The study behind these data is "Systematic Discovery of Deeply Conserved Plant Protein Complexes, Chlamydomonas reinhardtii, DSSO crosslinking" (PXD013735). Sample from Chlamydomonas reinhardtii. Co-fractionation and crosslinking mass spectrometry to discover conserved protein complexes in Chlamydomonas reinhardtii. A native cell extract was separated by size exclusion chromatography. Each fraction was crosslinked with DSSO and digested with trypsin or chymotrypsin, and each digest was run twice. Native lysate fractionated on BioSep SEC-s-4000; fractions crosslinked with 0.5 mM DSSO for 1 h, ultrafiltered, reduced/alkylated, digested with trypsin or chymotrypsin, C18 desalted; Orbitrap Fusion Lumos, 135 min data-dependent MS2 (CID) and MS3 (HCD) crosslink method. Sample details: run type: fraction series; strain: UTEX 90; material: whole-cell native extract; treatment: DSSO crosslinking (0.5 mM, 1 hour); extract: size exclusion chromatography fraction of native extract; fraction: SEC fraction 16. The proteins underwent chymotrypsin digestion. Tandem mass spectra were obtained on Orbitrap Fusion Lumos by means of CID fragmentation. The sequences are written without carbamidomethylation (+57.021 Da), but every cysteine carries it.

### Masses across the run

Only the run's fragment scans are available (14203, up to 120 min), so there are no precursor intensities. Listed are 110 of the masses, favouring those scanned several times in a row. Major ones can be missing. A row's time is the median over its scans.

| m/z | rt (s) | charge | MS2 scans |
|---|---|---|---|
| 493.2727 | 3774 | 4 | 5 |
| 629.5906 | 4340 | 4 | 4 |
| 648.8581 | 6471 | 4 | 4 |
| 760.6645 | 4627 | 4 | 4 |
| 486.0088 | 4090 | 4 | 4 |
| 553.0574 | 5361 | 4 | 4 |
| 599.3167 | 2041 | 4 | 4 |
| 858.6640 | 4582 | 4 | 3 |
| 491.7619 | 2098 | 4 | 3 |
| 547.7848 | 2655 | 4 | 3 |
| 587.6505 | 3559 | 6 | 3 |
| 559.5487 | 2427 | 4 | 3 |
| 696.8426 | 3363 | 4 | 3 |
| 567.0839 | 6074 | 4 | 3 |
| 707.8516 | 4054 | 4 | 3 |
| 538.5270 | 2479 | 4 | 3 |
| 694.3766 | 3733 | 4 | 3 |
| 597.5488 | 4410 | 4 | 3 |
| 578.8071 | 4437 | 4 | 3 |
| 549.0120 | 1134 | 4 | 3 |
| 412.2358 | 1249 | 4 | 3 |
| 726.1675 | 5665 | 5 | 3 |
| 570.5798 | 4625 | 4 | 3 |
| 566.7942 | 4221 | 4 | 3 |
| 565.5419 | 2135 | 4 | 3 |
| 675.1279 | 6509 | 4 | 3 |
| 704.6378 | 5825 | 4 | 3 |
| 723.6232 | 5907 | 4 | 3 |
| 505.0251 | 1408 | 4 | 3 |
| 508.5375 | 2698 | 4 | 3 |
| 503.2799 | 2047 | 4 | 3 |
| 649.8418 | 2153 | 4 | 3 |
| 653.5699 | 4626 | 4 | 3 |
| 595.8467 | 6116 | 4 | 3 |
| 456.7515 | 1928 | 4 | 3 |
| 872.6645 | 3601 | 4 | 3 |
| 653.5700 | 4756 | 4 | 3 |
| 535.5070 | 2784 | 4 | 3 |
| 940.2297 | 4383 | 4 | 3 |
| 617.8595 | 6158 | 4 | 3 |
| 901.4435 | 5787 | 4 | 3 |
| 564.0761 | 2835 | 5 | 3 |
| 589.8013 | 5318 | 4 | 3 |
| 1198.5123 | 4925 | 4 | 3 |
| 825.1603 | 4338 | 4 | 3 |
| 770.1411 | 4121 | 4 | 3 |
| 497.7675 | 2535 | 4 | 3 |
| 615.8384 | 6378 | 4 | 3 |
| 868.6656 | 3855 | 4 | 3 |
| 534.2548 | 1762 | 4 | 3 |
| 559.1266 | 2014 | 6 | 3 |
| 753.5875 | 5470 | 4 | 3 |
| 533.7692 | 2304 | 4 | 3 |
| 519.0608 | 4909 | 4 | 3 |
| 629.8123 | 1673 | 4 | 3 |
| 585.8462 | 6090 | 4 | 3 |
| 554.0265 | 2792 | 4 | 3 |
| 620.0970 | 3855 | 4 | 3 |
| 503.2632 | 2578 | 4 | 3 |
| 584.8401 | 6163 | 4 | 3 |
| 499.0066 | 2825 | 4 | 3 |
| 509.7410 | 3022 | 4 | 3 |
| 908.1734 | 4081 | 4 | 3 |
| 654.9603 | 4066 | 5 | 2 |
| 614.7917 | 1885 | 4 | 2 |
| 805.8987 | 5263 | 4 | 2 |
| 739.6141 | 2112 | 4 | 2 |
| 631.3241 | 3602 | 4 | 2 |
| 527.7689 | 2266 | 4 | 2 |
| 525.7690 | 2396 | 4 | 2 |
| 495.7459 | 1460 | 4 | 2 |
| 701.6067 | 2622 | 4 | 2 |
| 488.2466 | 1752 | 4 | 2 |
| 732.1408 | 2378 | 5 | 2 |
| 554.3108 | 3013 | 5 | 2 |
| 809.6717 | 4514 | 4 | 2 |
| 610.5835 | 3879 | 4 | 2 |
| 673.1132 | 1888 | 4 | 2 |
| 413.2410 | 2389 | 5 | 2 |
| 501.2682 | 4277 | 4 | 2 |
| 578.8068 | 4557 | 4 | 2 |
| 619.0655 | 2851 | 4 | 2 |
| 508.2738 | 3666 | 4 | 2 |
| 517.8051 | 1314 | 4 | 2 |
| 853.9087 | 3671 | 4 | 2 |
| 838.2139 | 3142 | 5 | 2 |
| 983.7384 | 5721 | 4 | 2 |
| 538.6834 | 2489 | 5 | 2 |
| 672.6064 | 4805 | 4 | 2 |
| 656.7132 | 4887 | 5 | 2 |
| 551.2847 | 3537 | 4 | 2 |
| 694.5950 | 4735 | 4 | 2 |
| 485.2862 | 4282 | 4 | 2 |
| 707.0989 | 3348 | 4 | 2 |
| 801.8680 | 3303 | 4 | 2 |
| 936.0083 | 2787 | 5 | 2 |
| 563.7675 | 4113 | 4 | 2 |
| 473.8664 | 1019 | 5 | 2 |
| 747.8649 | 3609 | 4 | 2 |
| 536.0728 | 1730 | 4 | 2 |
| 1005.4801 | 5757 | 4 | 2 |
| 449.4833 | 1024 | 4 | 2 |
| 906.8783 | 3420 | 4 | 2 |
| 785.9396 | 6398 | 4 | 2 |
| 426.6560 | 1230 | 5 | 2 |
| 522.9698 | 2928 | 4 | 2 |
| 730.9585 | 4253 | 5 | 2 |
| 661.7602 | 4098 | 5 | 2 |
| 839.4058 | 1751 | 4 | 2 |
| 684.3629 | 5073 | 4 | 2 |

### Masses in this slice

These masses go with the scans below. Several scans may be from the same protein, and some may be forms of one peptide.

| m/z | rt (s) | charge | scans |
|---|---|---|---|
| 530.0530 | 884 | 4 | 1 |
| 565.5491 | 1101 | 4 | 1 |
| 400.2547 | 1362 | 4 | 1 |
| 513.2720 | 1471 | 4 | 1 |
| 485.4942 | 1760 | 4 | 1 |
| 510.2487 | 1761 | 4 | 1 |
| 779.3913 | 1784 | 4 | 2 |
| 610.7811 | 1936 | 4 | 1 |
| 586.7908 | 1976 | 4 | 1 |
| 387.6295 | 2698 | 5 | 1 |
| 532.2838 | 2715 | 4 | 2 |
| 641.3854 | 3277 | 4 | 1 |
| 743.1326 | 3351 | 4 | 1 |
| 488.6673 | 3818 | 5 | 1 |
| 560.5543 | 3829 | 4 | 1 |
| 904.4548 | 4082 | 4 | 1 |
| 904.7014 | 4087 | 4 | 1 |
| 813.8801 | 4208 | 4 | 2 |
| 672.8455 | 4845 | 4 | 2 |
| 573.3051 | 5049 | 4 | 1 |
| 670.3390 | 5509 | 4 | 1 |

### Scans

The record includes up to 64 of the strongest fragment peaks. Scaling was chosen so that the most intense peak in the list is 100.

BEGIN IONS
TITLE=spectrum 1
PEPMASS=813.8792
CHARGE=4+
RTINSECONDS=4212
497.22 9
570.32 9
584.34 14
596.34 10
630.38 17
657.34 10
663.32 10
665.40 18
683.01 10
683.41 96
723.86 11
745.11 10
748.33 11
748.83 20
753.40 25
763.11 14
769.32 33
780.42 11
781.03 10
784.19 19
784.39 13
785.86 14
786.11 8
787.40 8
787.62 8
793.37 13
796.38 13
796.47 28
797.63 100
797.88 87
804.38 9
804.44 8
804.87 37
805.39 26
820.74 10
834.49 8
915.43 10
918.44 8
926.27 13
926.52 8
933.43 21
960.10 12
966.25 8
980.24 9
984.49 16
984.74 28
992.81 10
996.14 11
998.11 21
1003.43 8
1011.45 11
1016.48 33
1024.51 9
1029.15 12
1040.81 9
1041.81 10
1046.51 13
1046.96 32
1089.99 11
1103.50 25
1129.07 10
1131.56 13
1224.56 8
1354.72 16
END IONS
Possible peptides:
1. GM[+15.9949]LVTCDAGREDRAGDEATALIEEHYDKL selected as M+1 - 90%
From: THUMP domain-containing protein (CHLRE_14g629550v5, A0A2K3CYK3)
Fragment assignments: y5-H2O (657.34); precursor-CH4SO++++ (797.63); precursor-CH4SO++++ 13C (797.88); y6 (804.38); y7-H2O (915.43); y7 (933.43); b27+++ (998.11); b19++ (1011.45); y27+++ (1016.48); b28+++ (1040.81); y8 (1046.51); b20++ (1046.96); b21++ (1103.50); b23++ (1224.56)

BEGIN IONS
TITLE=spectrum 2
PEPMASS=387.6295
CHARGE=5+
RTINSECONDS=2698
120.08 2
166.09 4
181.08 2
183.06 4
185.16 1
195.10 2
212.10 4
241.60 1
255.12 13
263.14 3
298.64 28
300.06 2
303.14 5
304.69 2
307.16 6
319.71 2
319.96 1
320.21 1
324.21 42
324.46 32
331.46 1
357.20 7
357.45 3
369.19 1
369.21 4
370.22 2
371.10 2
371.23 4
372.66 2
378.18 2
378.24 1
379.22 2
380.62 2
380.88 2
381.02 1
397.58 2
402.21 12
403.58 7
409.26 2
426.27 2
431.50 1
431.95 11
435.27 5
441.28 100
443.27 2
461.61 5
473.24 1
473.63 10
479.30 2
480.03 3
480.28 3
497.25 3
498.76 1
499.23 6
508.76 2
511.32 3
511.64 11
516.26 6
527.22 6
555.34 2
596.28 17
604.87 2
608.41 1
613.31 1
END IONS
Possible peptides:
1. VIKPGKGTKLGEIPNVHF - 90%
From: DEK-C domain-containing protein (CHLRE_12g513150v5, A8JH97)
Fragment assignments: imm F (120.08); y1 (166.09); a2 (185.16); int. PN (212.10); y5-NH3++ (298.64); y2 (303.14); y5++ (307.16); y3 (402.21); b12+++ (403.58); b13+++ (441.28); b14+++ (473.63); y4-NH3 (499.23); b15+++ (511.64); y4 (516.26); y5-NH3 (596.28); b12++ (604.87); y5 (613.31)

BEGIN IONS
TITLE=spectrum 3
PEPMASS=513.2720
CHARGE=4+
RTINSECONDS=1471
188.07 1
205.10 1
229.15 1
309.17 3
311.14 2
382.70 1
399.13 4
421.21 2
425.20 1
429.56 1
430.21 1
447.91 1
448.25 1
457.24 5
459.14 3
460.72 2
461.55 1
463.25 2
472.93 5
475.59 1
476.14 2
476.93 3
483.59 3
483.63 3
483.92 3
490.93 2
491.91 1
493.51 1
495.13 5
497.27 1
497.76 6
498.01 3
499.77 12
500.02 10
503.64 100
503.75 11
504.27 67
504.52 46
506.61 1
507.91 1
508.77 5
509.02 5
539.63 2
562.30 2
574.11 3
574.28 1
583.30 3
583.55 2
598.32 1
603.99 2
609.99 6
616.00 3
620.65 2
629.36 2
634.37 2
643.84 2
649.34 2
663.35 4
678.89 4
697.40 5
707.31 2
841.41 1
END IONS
Possible peptides:
1. RTALAERAATSGTTTKTGAW - 90%
From: acetyl-CoA carboxytransferase (CHLRE_12g519100v5, A8J646)
Fragment assignments: y1 (205.10); y7++ (382.70); b13+++ (429.56); b14+++ (463.25); precursor-H2O++++ (508.77); precursor-NH3++++ (509.02); b16+++ (539.63); y5 (562.30); b19+++ (616.00); b13++ (643.84); y6 (663.35)

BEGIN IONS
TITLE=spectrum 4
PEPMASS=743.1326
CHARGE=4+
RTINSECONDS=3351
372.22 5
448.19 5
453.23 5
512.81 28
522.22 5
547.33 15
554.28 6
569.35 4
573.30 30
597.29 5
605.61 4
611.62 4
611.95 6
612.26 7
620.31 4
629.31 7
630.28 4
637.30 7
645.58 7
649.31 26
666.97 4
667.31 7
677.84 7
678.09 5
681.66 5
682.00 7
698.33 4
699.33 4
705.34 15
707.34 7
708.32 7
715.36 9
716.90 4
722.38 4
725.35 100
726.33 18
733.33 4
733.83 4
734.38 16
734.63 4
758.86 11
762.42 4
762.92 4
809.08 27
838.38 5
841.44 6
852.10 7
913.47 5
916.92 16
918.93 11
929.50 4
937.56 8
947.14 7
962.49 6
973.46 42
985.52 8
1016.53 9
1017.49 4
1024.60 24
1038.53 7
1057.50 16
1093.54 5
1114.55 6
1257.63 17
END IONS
Possible peptides:
1. KPM[+15.9949]CM[+15.9949]VPASRVPQCSALPAIPKTPSTL - 60%
2. none of these - 40%
From: Putative copper assimilation accessory protein (CTR3, A8IAT7), if the peptide is right
Fragment assignments: y7++ (372.22); y10++ (512.81); y11++ (569.35); b16+++ (611.62); b16+++ 13C (611.95); b17+++ (649.31); b18+++ (681.66); b18+++ 13C (682.00); b19+++ (705.34); b16++ (916.92); b17++ (973.46); y10 (1024.60); b19++ (1057.50)

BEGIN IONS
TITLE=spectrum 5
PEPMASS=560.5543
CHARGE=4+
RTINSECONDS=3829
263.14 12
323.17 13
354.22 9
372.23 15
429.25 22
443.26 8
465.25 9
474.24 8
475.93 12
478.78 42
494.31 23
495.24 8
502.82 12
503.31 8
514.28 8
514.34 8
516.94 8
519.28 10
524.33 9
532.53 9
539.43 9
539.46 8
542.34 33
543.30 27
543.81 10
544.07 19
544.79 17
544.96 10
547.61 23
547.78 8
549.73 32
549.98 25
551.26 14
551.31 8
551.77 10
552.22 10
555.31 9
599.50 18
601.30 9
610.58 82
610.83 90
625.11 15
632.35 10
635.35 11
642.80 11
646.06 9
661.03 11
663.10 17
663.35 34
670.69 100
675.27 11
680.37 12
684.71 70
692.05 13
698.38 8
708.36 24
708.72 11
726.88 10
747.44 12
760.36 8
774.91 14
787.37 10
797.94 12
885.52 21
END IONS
Possible peptides:
1. ISIKQDEDKIVPIDDHKVF - 45%
2. none of these - 55%
From: Proteasome subunit beta (CHLRE_14g610950v5, A8JAI8), if the peptide is right
Fragment assignments: y5++ (323.17); y12+++ (475.93); b11++ (635.35); y17+++ (680.37); b18+++ (692.05); y6 (760.36); b14++ (797.94)

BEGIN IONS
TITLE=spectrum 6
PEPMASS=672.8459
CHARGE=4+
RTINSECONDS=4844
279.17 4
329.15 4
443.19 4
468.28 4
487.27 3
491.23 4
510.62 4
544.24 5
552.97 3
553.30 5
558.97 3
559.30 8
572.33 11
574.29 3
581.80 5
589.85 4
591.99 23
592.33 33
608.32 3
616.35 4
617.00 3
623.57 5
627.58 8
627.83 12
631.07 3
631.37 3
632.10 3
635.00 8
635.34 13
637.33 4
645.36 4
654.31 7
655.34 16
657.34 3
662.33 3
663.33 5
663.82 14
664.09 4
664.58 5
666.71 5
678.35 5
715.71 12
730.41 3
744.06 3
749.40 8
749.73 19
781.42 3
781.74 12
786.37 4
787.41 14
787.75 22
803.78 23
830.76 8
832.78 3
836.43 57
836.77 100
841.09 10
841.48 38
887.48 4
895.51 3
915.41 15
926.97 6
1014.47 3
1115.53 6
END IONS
Possible peptides:
1. KVHRIEAPSNVVETNVEELTNFY - 90%
From: Pyruvate dehydrogenase E1 component subunit alpha (CHLRE_07g337650v5, A0A2K3DKC3)
Fragment assignments: y2 (329.15); y3 (443.19); b13+++ (487.27); y4 (544.24); b15+++ (558.97); b16+++ (591.99); b16+++ 13C (592.33); b11++ (616.35); b17+++ (635.00); b17+++ 13C (635.34); b19+++ (715.71); b13++ (730.41); b20+++ (749.40); b20+++ 13C (749.73); y6 (786.37); b21+++ (787.41); b21+++ 13C (787.75); b22+++ (836.43); b22+++ 13C (836.77); b16++ (887.48); y7 (915.41); y8 (1014.47)

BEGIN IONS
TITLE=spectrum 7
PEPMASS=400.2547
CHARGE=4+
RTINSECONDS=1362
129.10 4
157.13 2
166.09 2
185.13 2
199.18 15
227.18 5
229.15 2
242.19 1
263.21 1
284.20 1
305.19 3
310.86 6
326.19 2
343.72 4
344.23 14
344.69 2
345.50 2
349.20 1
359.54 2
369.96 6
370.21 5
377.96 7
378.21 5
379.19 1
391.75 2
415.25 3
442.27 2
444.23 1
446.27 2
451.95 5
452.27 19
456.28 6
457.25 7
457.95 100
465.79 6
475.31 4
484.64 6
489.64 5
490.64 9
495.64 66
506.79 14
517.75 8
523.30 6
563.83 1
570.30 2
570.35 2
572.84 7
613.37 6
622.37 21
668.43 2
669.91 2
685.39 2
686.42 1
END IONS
Possible peptides:
1. IIKVVDKDGIRTIK - 99%
From: Proteasome subunit beta (CHLRE_14g610950v5, A8JAI8)
Fragment assignments: y1-H2O (129.10); a2 (199.18); b2 (227.18); y2-H2O (242.19); y8+++ (310.86); y6++ (344.23); y9+++ (349.20); y11+++ (415.25); int. KVVD (442.27); b8++ (456.28); y12+++ (457.95); y8++ (465.79); b13+++ (484.64); y13+++ (495.64); y9++ (523.30); y10-H2O++ (563.83); y10++ (572.84); y11-H2O++ (613.37); y11++ (622.37); b6 (668.43); b12++ (669.91); y12++ (686.42)

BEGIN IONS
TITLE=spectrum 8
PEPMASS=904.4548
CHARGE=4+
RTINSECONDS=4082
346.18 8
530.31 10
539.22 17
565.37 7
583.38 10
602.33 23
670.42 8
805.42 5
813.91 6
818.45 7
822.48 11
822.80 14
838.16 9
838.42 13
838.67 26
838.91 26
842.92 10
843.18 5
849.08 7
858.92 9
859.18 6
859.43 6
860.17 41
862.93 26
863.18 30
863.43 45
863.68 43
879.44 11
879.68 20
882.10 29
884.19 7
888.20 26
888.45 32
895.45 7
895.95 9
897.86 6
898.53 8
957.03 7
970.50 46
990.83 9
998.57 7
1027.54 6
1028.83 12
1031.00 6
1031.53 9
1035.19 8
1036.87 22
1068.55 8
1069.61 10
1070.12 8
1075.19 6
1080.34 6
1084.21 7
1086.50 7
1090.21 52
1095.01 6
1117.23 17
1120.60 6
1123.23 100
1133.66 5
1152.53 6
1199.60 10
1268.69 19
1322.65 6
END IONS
Possible peptides:
1. VM[+15.9949]VCSDTSAAHSIISIKQDEDKIVPIDDHKVF selected as M+1 - 90%
From: Proteasome subunit beta (CHLRE_14g610950v5, A8JAI8)
Fragment assignments: b3 (346.18); y4 (530.31); b23+++ (849.08); y31++++ (879.44); y31++++ 13C (879.68); b24+++ (882.10); precursor-CH4SO++++ (888.20); precursor-CH4SO++++ 13C (888.45); y8 (970.50); b28+++ (1028.83); y28+++ (1036.87); b20-NH3++ (1086.50); y29+++ (1090.21); b20++ (1095.01); y30+++ (1123.23); b21++ (1152.53); b24++ (1322.65)

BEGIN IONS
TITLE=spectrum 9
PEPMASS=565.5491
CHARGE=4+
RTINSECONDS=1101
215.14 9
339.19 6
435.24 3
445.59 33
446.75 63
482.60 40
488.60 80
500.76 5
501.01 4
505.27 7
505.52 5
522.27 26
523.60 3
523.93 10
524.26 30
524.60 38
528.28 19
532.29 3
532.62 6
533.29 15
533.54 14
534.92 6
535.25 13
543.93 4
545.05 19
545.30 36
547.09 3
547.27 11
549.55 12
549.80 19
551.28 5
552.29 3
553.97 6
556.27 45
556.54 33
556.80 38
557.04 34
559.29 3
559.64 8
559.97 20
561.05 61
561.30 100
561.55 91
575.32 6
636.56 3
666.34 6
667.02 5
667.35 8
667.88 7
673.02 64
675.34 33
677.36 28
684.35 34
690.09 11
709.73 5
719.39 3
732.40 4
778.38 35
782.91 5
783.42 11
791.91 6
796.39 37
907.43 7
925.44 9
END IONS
Possible peptides:
1. ELPRGAGDEGKKESKIERLM[+15.9949] - 90%
From: DEK-C domain-containing protein (CHLRE_12g513150v5, A8JH97)
Fragment assignments: a2 (215.14); y5++ (339.19); y3 (435.24); y11+++ (445.59); y7++ (446.75); y12+++ (488.60); b15+++ (528.28); y19++++ (533.29); y19++++ 13C (533.54); b11-NH3++ (547.27); precursor-CH4SO++++ (549.55); precursor-CH4SO++++ 13C (549.80); precursor-H2O++++ (561.05); precursor-NH3++++ (561.30); precursor-NH3++++ 13C (561.55); y9++ (575.32); y11++ (667.88); y18+++ (673.02); b13-H2O++ (675.34); y5 (677.36); b13++ (684.35); y12++ (732.40); b8-H2O (778.38); b15-H2O++ (782.91); b15++ (791.91); b8 (796.39); b9-H2O (907.43); b9 (925.44)

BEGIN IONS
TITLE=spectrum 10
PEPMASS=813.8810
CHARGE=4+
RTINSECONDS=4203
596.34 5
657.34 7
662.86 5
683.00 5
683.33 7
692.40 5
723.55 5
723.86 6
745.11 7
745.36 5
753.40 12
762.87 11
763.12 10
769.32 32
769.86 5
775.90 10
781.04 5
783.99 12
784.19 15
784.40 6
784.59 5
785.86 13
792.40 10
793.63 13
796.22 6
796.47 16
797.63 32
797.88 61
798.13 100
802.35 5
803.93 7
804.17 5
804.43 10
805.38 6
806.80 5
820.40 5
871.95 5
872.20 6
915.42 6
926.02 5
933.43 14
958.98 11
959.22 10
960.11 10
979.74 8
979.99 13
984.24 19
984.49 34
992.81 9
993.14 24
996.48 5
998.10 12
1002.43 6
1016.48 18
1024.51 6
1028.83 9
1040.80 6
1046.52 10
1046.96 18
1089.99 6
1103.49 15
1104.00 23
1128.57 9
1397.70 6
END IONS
Possible peptides:
1. GM[+15.9949]LVTCDAGREDRAGDEATALIEEHYDKL selected as M+1 - 90%
From: THUMP domain-containing protein (CHLRE_14g629550v5, A0A2K3CYK3)
Fragment assignments: y5-H2O (657.34); precursor-CH4SO++++ (797.63); precursor-CH4SO++++ 13C (797.88); precursor-CH4SO++++ 13C2 (798.13); y22+++ (820.40); y7-H2O (915.42); y7 (933.43); b27+++ (998.10); b19-H2O++ (1002.43); y27+++ (1016.48); b28+++ (1040.80); y8 (1046.52); b20++ (1046.96); b21++ (1103.49); b21++ 13C (1104.00)

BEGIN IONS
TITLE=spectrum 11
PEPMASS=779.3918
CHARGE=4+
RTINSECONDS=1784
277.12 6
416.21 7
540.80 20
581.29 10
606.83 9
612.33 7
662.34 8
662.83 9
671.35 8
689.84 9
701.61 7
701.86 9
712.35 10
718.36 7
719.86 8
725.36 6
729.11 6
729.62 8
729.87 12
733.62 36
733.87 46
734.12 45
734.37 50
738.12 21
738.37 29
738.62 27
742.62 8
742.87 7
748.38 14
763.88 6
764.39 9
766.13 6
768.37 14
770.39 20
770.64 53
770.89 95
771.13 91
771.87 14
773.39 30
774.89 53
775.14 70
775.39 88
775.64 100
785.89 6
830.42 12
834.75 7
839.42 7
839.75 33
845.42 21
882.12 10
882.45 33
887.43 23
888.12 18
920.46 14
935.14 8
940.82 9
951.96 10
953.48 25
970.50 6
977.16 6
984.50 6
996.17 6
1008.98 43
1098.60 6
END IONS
Possible peptides:
1. QGAVGRTTQAKNENNPSGQGRWPVKSAEF - 90%
From: Uncharacterized protein (CHLRE_13g568900v5, A8HS59)
Fragment assignments: y2-H2O (277.12); int. KSAE (416.21); b11-H2O++ (540.80); y5 (581.29); b12++ (606.83); int. PVKSAE (612.33); b13-NH3++ (662.83); b13++ (671.35); b14-NH3++ (719.86); y14-H2O++ (764.39); y14++ (773.39); precursor-H2O++++ (774.89); precursor-NH3++++ (775.14); precursor-NH3++++ 13C (775.39); precursor-NH3++++ 13C2 (775.64); y15++ (830.42); b24+++ (845.42); b9-NH3 (882.45); y16++ (887.43); b25+++ (888.12); y25+++ (920.46); b27+++ (940.82); y17++ (951.96); y26+++ (953.48); b10 (970.50); y27+++ (977.16); y28+++ (996.17); y18++ (1008.98); b11 (1098.60)

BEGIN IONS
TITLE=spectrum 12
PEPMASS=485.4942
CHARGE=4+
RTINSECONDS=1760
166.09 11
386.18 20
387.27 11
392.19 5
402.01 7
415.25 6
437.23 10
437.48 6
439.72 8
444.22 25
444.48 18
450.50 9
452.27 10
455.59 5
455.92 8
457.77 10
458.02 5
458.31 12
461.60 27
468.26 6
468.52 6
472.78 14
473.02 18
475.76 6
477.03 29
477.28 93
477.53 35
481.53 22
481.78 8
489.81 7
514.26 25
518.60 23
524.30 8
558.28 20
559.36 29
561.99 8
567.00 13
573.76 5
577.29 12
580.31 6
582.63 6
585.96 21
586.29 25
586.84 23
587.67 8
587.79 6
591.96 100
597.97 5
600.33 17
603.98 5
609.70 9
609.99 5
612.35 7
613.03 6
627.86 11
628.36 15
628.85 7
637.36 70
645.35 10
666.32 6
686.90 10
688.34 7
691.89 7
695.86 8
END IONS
Possible peptides:
1. RNDYNKVHFVRNETF - 99%
From: Magnesium-protoporphyrin IX monomethyl ester [oxidative] cyclase 1, chloroplastic (CRD1, Q9LD46)
Fragment assignments: y1 (166.09); b3 (386.18); b9+++ (392.19); b8++ (514.26); y12+++ (518.60); b13+++ (558.28); b9++ (587.79); b14+++ (591.96); y5 (666.32); y11++ (695.86)

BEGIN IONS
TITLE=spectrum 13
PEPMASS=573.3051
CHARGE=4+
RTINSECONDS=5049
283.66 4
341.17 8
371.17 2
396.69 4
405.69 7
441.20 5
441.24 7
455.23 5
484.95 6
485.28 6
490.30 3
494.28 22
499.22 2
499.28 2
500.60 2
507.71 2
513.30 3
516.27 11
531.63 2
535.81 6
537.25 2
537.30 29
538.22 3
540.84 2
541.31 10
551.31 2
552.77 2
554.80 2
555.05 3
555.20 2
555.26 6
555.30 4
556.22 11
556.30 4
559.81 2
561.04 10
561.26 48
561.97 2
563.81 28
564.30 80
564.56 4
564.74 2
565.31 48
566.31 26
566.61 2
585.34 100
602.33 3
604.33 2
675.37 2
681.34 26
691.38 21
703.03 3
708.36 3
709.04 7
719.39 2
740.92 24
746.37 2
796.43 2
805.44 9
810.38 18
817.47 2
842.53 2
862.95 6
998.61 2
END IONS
Possible peptides:
1. RATERLFPVVPDVEDPRFF - 90%
From: Magnesium-protoporphyrin IX monomethyl ester [oxidative] cyclase 1, chloroplastic (CRD1, Q9LD46)
Fragment assignments: y4++ (283.66); y5++ (341.17); y6-H2O++ (396.69); y6++ (405.69); int. PDVE (441.20); y7++ (455.23); b13+++ (494.28); b9++ (535.81); b14+++ (537.30); int. PDVED (556.22); y9++ (561.26); y4 (566.31); b10++ (585.34); y5 (681.34); b12++ (691.38); b18+++ (709.04); b13++ (740.92); b14-H2O++ (796.43); b14++ (805.44); y6 (810.38); b15++ (862.95)

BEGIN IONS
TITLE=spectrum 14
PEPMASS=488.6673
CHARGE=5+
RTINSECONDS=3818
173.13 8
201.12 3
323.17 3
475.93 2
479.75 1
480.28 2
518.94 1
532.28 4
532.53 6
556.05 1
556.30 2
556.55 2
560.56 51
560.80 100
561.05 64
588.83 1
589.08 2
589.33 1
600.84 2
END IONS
Possible peptides:
1. SIISIKQDEDKIVPIDDHKVF - 25%
2. none of these - 75%
From: Proteasome subunit beta (CHLRE_14g610950v5, A8JAI8), if the peptide is right
Fragment assignments: a2 (173.13); b2 (201.12); y5++ (323.17); y12+++ (475.93); y13+++ (518.94)

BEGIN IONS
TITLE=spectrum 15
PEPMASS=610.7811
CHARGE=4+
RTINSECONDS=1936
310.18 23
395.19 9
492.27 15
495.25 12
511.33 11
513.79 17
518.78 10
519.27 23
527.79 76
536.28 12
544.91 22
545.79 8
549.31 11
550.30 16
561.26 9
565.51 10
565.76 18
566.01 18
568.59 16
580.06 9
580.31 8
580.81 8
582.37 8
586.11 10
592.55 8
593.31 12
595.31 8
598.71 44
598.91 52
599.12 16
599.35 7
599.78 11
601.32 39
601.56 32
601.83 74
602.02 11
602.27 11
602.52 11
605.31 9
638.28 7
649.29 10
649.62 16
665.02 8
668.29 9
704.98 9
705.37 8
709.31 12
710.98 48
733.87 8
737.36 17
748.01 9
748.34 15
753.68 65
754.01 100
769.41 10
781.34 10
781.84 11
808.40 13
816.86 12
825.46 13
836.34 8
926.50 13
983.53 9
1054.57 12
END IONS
Possible peptides:
1. KGEPHVCITM[+15.9949]YGDGAANQGQKY - 90%
From: Pyruvate dehydrogenase E1 component subunit alpha (CHLRE_07g337650v5, A0A2K3DKC3)
Fragment assignments: y2 (310.18); b4-NH3 (395.19); y4 (495.25); b15+++ (544.91); b16+++ (568.59); b18+++ (649.29); b18+++ 13C (649.62); b19+++ (668.29); y19+++ (709.31); b20+++ (710.98); y6 (737.36); b21+++ (753.68); b21+++ 13C (754.01); b14++ (781.34); b14++ 13C (781.84); y7 (808.40); b15++ (816.86)

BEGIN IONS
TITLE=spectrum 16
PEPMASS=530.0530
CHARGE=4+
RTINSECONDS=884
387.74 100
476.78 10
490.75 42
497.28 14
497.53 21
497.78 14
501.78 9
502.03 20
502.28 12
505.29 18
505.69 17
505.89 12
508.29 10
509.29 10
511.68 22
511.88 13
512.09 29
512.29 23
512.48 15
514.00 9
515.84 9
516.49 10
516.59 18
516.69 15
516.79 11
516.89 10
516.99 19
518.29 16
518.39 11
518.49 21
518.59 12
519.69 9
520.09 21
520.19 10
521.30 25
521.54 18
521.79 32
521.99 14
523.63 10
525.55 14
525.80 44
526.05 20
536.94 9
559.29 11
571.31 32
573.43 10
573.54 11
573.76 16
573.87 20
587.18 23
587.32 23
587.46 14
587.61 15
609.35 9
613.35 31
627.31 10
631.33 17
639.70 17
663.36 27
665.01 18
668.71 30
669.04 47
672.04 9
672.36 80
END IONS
Possible peptides: none found

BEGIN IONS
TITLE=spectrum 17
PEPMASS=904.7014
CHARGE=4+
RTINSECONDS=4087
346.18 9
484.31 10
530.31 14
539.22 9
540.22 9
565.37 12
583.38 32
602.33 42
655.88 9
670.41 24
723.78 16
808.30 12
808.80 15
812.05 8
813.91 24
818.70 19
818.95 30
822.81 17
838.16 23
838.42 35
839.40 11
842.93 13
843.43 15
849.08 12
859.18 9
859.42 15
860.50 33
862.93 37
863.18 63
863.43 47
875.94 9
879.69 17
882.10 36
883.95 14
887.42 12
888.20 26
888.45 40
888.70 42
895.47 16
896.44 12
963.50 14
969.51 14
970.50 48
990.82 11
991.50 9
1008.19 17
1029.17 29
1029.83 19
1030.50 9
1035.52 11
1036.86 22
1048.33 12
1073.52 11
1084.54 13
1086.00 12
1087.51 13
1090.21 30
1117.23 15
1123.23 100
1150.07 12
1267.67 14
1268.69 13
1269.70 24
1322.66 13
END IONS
Possible peptides:
1. VM[+15.9949]VCSDTSAAHSIISIKQDEDKIVPIDDHKVF selected as M+2 - 90%
From: Proteasome subunit beta (CHLRE_14g610950v5, A8JAI8)
Fragment assignments: b3 (346.18); y4 (530.31); y11++ (655.88); b23+++ (849.08); b24+++ (882.10); precursor-CH4SO++++ (888.20); precursor-CH4SO++++ 13C (888.45); precursor-CH4SO++++ 13C2 (888.70); y16++ (963.50); y26+++ (969.51); y8 (970.50); b19++ (1030.50); y28+++ (1036.86); b20-H2O++ (1086.00); y29+++ (1090.21); b30+++ (1117.23); y30+++ (1123.23); b24++ (1322.66)

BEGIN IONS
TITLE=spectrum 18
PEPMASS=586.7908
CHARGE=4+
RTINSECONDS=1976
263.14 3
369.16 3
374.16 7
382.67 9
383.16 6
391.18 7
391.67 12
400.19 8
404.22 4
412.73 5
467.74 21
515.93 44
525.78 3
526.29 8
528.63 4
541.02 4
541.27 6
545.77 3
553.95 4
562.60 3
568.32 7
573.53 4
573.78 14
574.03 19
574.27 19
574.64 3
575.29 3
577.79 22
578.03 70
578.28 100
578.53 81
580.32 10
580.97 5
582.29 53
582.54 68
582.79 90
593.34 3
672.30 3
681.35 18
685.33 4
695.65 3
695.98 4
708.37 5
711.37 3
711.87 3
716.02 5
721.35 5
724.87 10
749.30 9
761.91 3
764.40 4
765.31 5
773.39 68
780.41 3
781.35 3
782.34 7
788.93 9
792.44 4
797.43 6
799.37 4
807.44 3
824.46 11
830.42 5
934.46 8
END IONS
Possible peptides:
1. QAKNENNPSGQGRWPVKSAEF - 60%
2. none of these - 40%
From: Uncharacterized protein (CHLRE_13g568900v5, A8HS59), if the peptide is right
Fragment assignments: b7-H2O++ (391.18); b7-NH3++ (391.67); b7++ (400.19); y14+++ (515.93); y15+++ (553.95); precursor-H2O++++ (582.29); precursor-NH3++++ (582.54); precursor-NH3++++ 13C (582.79); y12++ (681.35); b6 (685.33); y13++ (724.87); y14++ (773.39); b7-H2O (781.35); b7-NH3 (782.34); b7 (799.37); y15++ (830.42)

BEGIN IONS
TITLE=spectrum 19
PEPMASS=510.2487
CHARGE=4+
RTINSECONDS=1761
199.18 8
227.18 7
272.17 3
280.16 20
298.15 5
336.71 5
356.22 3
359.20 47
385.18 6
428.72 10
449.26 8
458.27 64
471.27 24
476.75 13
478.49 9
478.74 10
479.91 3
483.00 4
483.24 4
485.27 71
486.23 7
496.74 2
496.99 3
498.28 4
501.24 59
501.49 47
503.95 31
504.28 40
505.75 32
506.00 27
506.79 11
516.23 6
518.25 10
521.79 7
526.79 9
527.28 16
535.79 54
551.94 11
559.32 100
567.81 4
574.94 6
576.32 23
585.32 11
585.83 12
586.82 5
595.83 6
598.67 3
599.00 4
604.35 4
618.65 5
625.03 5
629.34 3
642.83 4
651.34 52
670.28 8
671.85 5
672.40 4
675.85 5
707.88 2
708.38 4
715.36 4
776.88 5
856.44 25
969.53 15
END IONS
Possible peptides:
1. VGIKGKDFVM[+15.9949]VCSDTSAAH - 65%
2. none of these - 35%
From: Proteasome subunit beta (CHLRE_14g610950v5, A8JAI8), if the peptide is right
Fragment assignments: y3 (298.15); y4 (385.18); b13+++ (479.91); y5 (486.23); precursor-H2O++++ (505.75); precursor-NH3++++ (506.00); b14+++ (518.25); b15+++ (551.94); b11++ (595.83); y7-H2O (670.28); b12++ (675.85); b14++ (776.88)

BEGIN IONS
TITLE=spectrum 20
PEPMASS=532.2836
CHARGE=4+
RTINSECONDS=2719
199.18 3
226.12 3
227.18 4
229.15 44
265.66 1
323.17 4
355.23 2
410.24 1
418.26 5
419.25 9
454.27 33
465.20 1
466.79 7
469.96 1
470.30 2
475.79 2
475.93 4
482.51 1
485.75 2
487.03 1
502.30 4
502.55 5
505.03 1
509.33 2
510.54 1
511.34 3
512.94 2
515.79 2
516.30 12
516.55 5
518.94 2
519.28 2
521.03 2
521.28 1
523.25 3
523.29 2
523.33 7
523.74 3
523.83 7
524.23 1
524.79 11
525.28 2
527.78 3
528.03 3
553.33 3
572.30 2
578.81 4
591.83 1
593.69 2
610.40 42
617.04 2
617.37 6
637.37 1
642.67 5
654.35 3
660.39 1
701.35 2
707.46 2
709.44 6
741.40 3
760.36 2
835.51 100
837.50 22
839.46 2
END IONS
Possible peptides:
1. SIKQDEDKIVPIDDHKVF - 90%
From: Proteasome subunit beta (CHLRE_14g610950v5, A8JAI8)
Fragment assignments: y4++ (265.66); y5++ (323.17); y12+++ (475.93); y8++ (485.75); y13+++ (518.94); y13+++ 13C (519.28); precursor-H2O++++ (527.78); precursor-H2O++++ 13C (528.03); b5 (572.30); b10++ (578.81); y10++ (591.83); y16+++ (642.67); b17+++ (654.35); b6 (701.35); b13++ (741.40); y6 (760.36)

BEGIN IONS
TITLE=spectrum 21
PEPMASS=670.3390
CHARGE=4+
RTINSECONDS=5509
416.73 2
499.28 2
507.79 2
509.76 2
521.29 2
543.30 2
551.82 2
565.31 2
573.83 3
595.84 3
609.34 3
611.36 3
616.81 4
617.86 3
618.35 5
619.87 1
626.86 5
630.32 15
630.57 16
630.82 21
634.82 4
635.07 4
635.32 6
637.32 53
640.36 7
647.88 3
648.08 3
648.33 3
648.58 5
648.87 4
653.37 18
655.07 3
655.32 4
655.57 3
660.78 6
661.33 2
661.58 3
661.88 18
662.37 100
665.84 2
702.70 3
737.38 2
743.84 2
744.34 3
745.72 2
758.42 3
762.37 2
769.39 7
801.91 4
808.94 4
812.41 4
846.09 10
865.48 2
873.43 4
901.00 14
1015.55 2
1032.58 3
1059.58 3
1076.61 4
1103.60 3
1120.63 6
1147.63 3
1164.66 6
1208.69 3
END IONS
Possible peptides:
1. AATEAEARYIEQLVDADEKWEKL - 90%
From: acetyl-CoA carboxytransferase (CHLRE_12g519100v5, A8J646)
Fragment assignments: y6++ (416.73); y8++ (509.76); y10++ (616.81); y21++++ (634.82); y21++++ 13C (635.07); y21++++ 13C2 (635.32); precursor-H2O++++ (665.84); y17+++ (702.70); y12++ (737.38); y18+++ (745.72); y19+++ (769.39); y13++ (801.91); y20+++ (812.41); y21+++ (846.09)

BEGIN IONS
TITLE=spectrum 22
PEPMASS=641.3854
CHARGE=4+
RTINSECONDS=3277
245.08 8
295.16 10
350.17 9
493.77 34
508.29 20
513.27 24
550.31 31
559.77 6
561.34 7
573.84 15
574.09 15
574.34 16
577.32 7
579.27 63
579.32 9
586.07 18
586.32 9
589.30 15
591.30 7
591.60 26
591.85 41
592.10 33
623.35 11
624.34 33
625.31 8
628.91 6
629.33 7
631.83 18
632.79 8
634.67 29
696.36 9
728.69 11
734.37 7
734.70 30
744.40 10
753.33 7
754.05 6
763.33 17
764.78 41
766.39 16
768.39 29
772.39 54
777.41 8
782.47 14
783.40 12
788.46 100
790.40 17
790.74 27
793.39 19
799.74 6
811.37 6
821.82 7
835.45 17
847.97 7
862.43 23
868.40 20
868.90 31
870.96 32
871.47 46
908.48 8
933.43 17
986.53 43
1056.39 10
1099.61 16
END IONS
Possible peptides: unassigned

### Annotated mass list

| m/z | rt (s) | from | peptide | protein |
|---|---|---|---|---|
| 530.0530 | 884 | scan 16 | no label | - |
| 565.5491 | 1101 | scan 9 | ELPRGAGDEGKKESKIERLM[+15.9949] | DEK-C domain-containing protein (A8JH97) |
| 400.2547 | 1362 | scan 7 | IIKVVDKDGIRTIK | Proteasome subunit beta (A8JAI8) |
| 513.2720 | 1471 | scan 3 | RTALAERAATSGTTTKTGAW | acetyl-CoA carboxytransferase (A8J646) |
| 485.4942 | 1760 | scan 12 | RNDYNKVHFVRNETF | CRD1 |
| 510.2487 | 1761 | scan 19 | VGIKGKDFVM[+15.9949]VCSDTSAAH (uncertain) | Proteasome subunit beta (A8JAI8), if the peptide is right |
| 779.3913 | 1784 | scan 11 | QGAVGRTTQAKNENNPSGQGRWPVKSAEF | Uncharacterized protein (A8HS59) |
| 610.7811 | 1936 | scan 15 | KGEPHVCITM[+15.9949]YGDGAANQGQKY | Pyruvate dehydrogenase E1 component subunit alpha (A0A2K3DKC3) |
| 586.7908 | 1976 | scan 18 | QAKNENNPSGQGRWPVKSAEF (uncertain) | Uncharacterized protein (A8HS59), if the peptide is right |
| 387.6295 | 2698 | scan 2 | VIKPGKGTKLGEIPNVHF | DEK-C domain-containing protein (A8JH97) |
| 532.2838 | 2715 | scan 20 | SIKQDEDKIVPIDDHKVF | Proteasome subunit beta (A8JAI8) |
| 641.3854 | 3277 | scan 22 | no label | - |
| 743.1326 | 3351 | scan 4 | KPM[+15.9949]CM[+15.9949]VPASRVPQCSALPAIPKTPSTL (uncertain) | CTR3, if the peptide is right |
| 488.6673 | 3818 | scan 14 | SIISIKQDEDKIVPIDDHKVF (only a guess) | Proteasome subunit beta (A8JAI8), if the peptide is right |
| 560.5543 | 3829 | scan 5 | ISIKQDEDKIVPIDDHKVF (only a guess) | Proteasome subunit beta (A8JAI8), if the peptide is right |
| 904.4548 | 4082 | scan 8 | VM[+15.9949]VCSDTSAAHSIISIKQDEDKIVPIDDHKVF selected as M+1 | Proteasome subunit beta (A8JAI8) |
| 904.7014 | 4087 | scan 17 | VM[+15.9949]VCSDTSAAHSIISIKQDEDKIVPIDDHKVF selected as M+2 | Proteasome subunit beta (A8JAI8) |
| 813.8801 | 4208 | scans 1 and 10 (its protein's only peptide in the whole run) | GM[+15.9949]LVTCDAGREDRAGDEATALIEEHYDKL selected as M+1 | THUMP domain-containing protein (A0A2K3CYK3) (rests on one peptide) |
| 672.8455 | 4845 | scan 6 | KVHRIEAPSNVVETNVEELTNFY | Pyruvate dehydrogenase E1 component subunit alpha (A0A2K3DKC3) |
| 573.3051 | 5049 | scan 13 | RATERLFPVVPDVEDPRFF | CRD1 |
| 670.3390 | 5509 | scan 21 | AATEAEARYIEQLVDADEKWEKL | acetyl-CoA carboxytransferase (A8J646) |

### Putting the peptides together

- Scans 2 and 9: 2 peptides of DEK-C domain-containing protein (CHLRE_12g513150v5, A8JH97). These scans cover residues 69-86 and 159-178 of its 484 residues.
- Scans 3 and 21: 2 peptides of acetyl-CoA carboxytransferase (CHLRE_12g519100v5, A8J646). These scans cover residues 394-436 of its 498 residues.
- Scans 6 and 15: 2 peptides of Pyruvate dehydrogenase E1 component subunit alpha (CHLRE_07g337650v5, A0A2K3DKC3). These scans cover residues 43-65 and 186-207 of its 396 residues.
- Scans 7, 8, 17 and 20: 3 peptides of Proteasome subunit beta (CHLRE_14g610950v5, A8JAI8). These scans cover residues 13-44 and 178-191 of its 193 residues. Scans 5, 14 and 19 may belong here too.
- Scans 12 and 13: 2 peptides of Magnesium-protoporphyrin IX monomethyl ester [oxidative] cyclase 1, chloroplastic (CRD1, Q9LD46). These scans cover residues 101-115 and 323-341 of its 407 residues.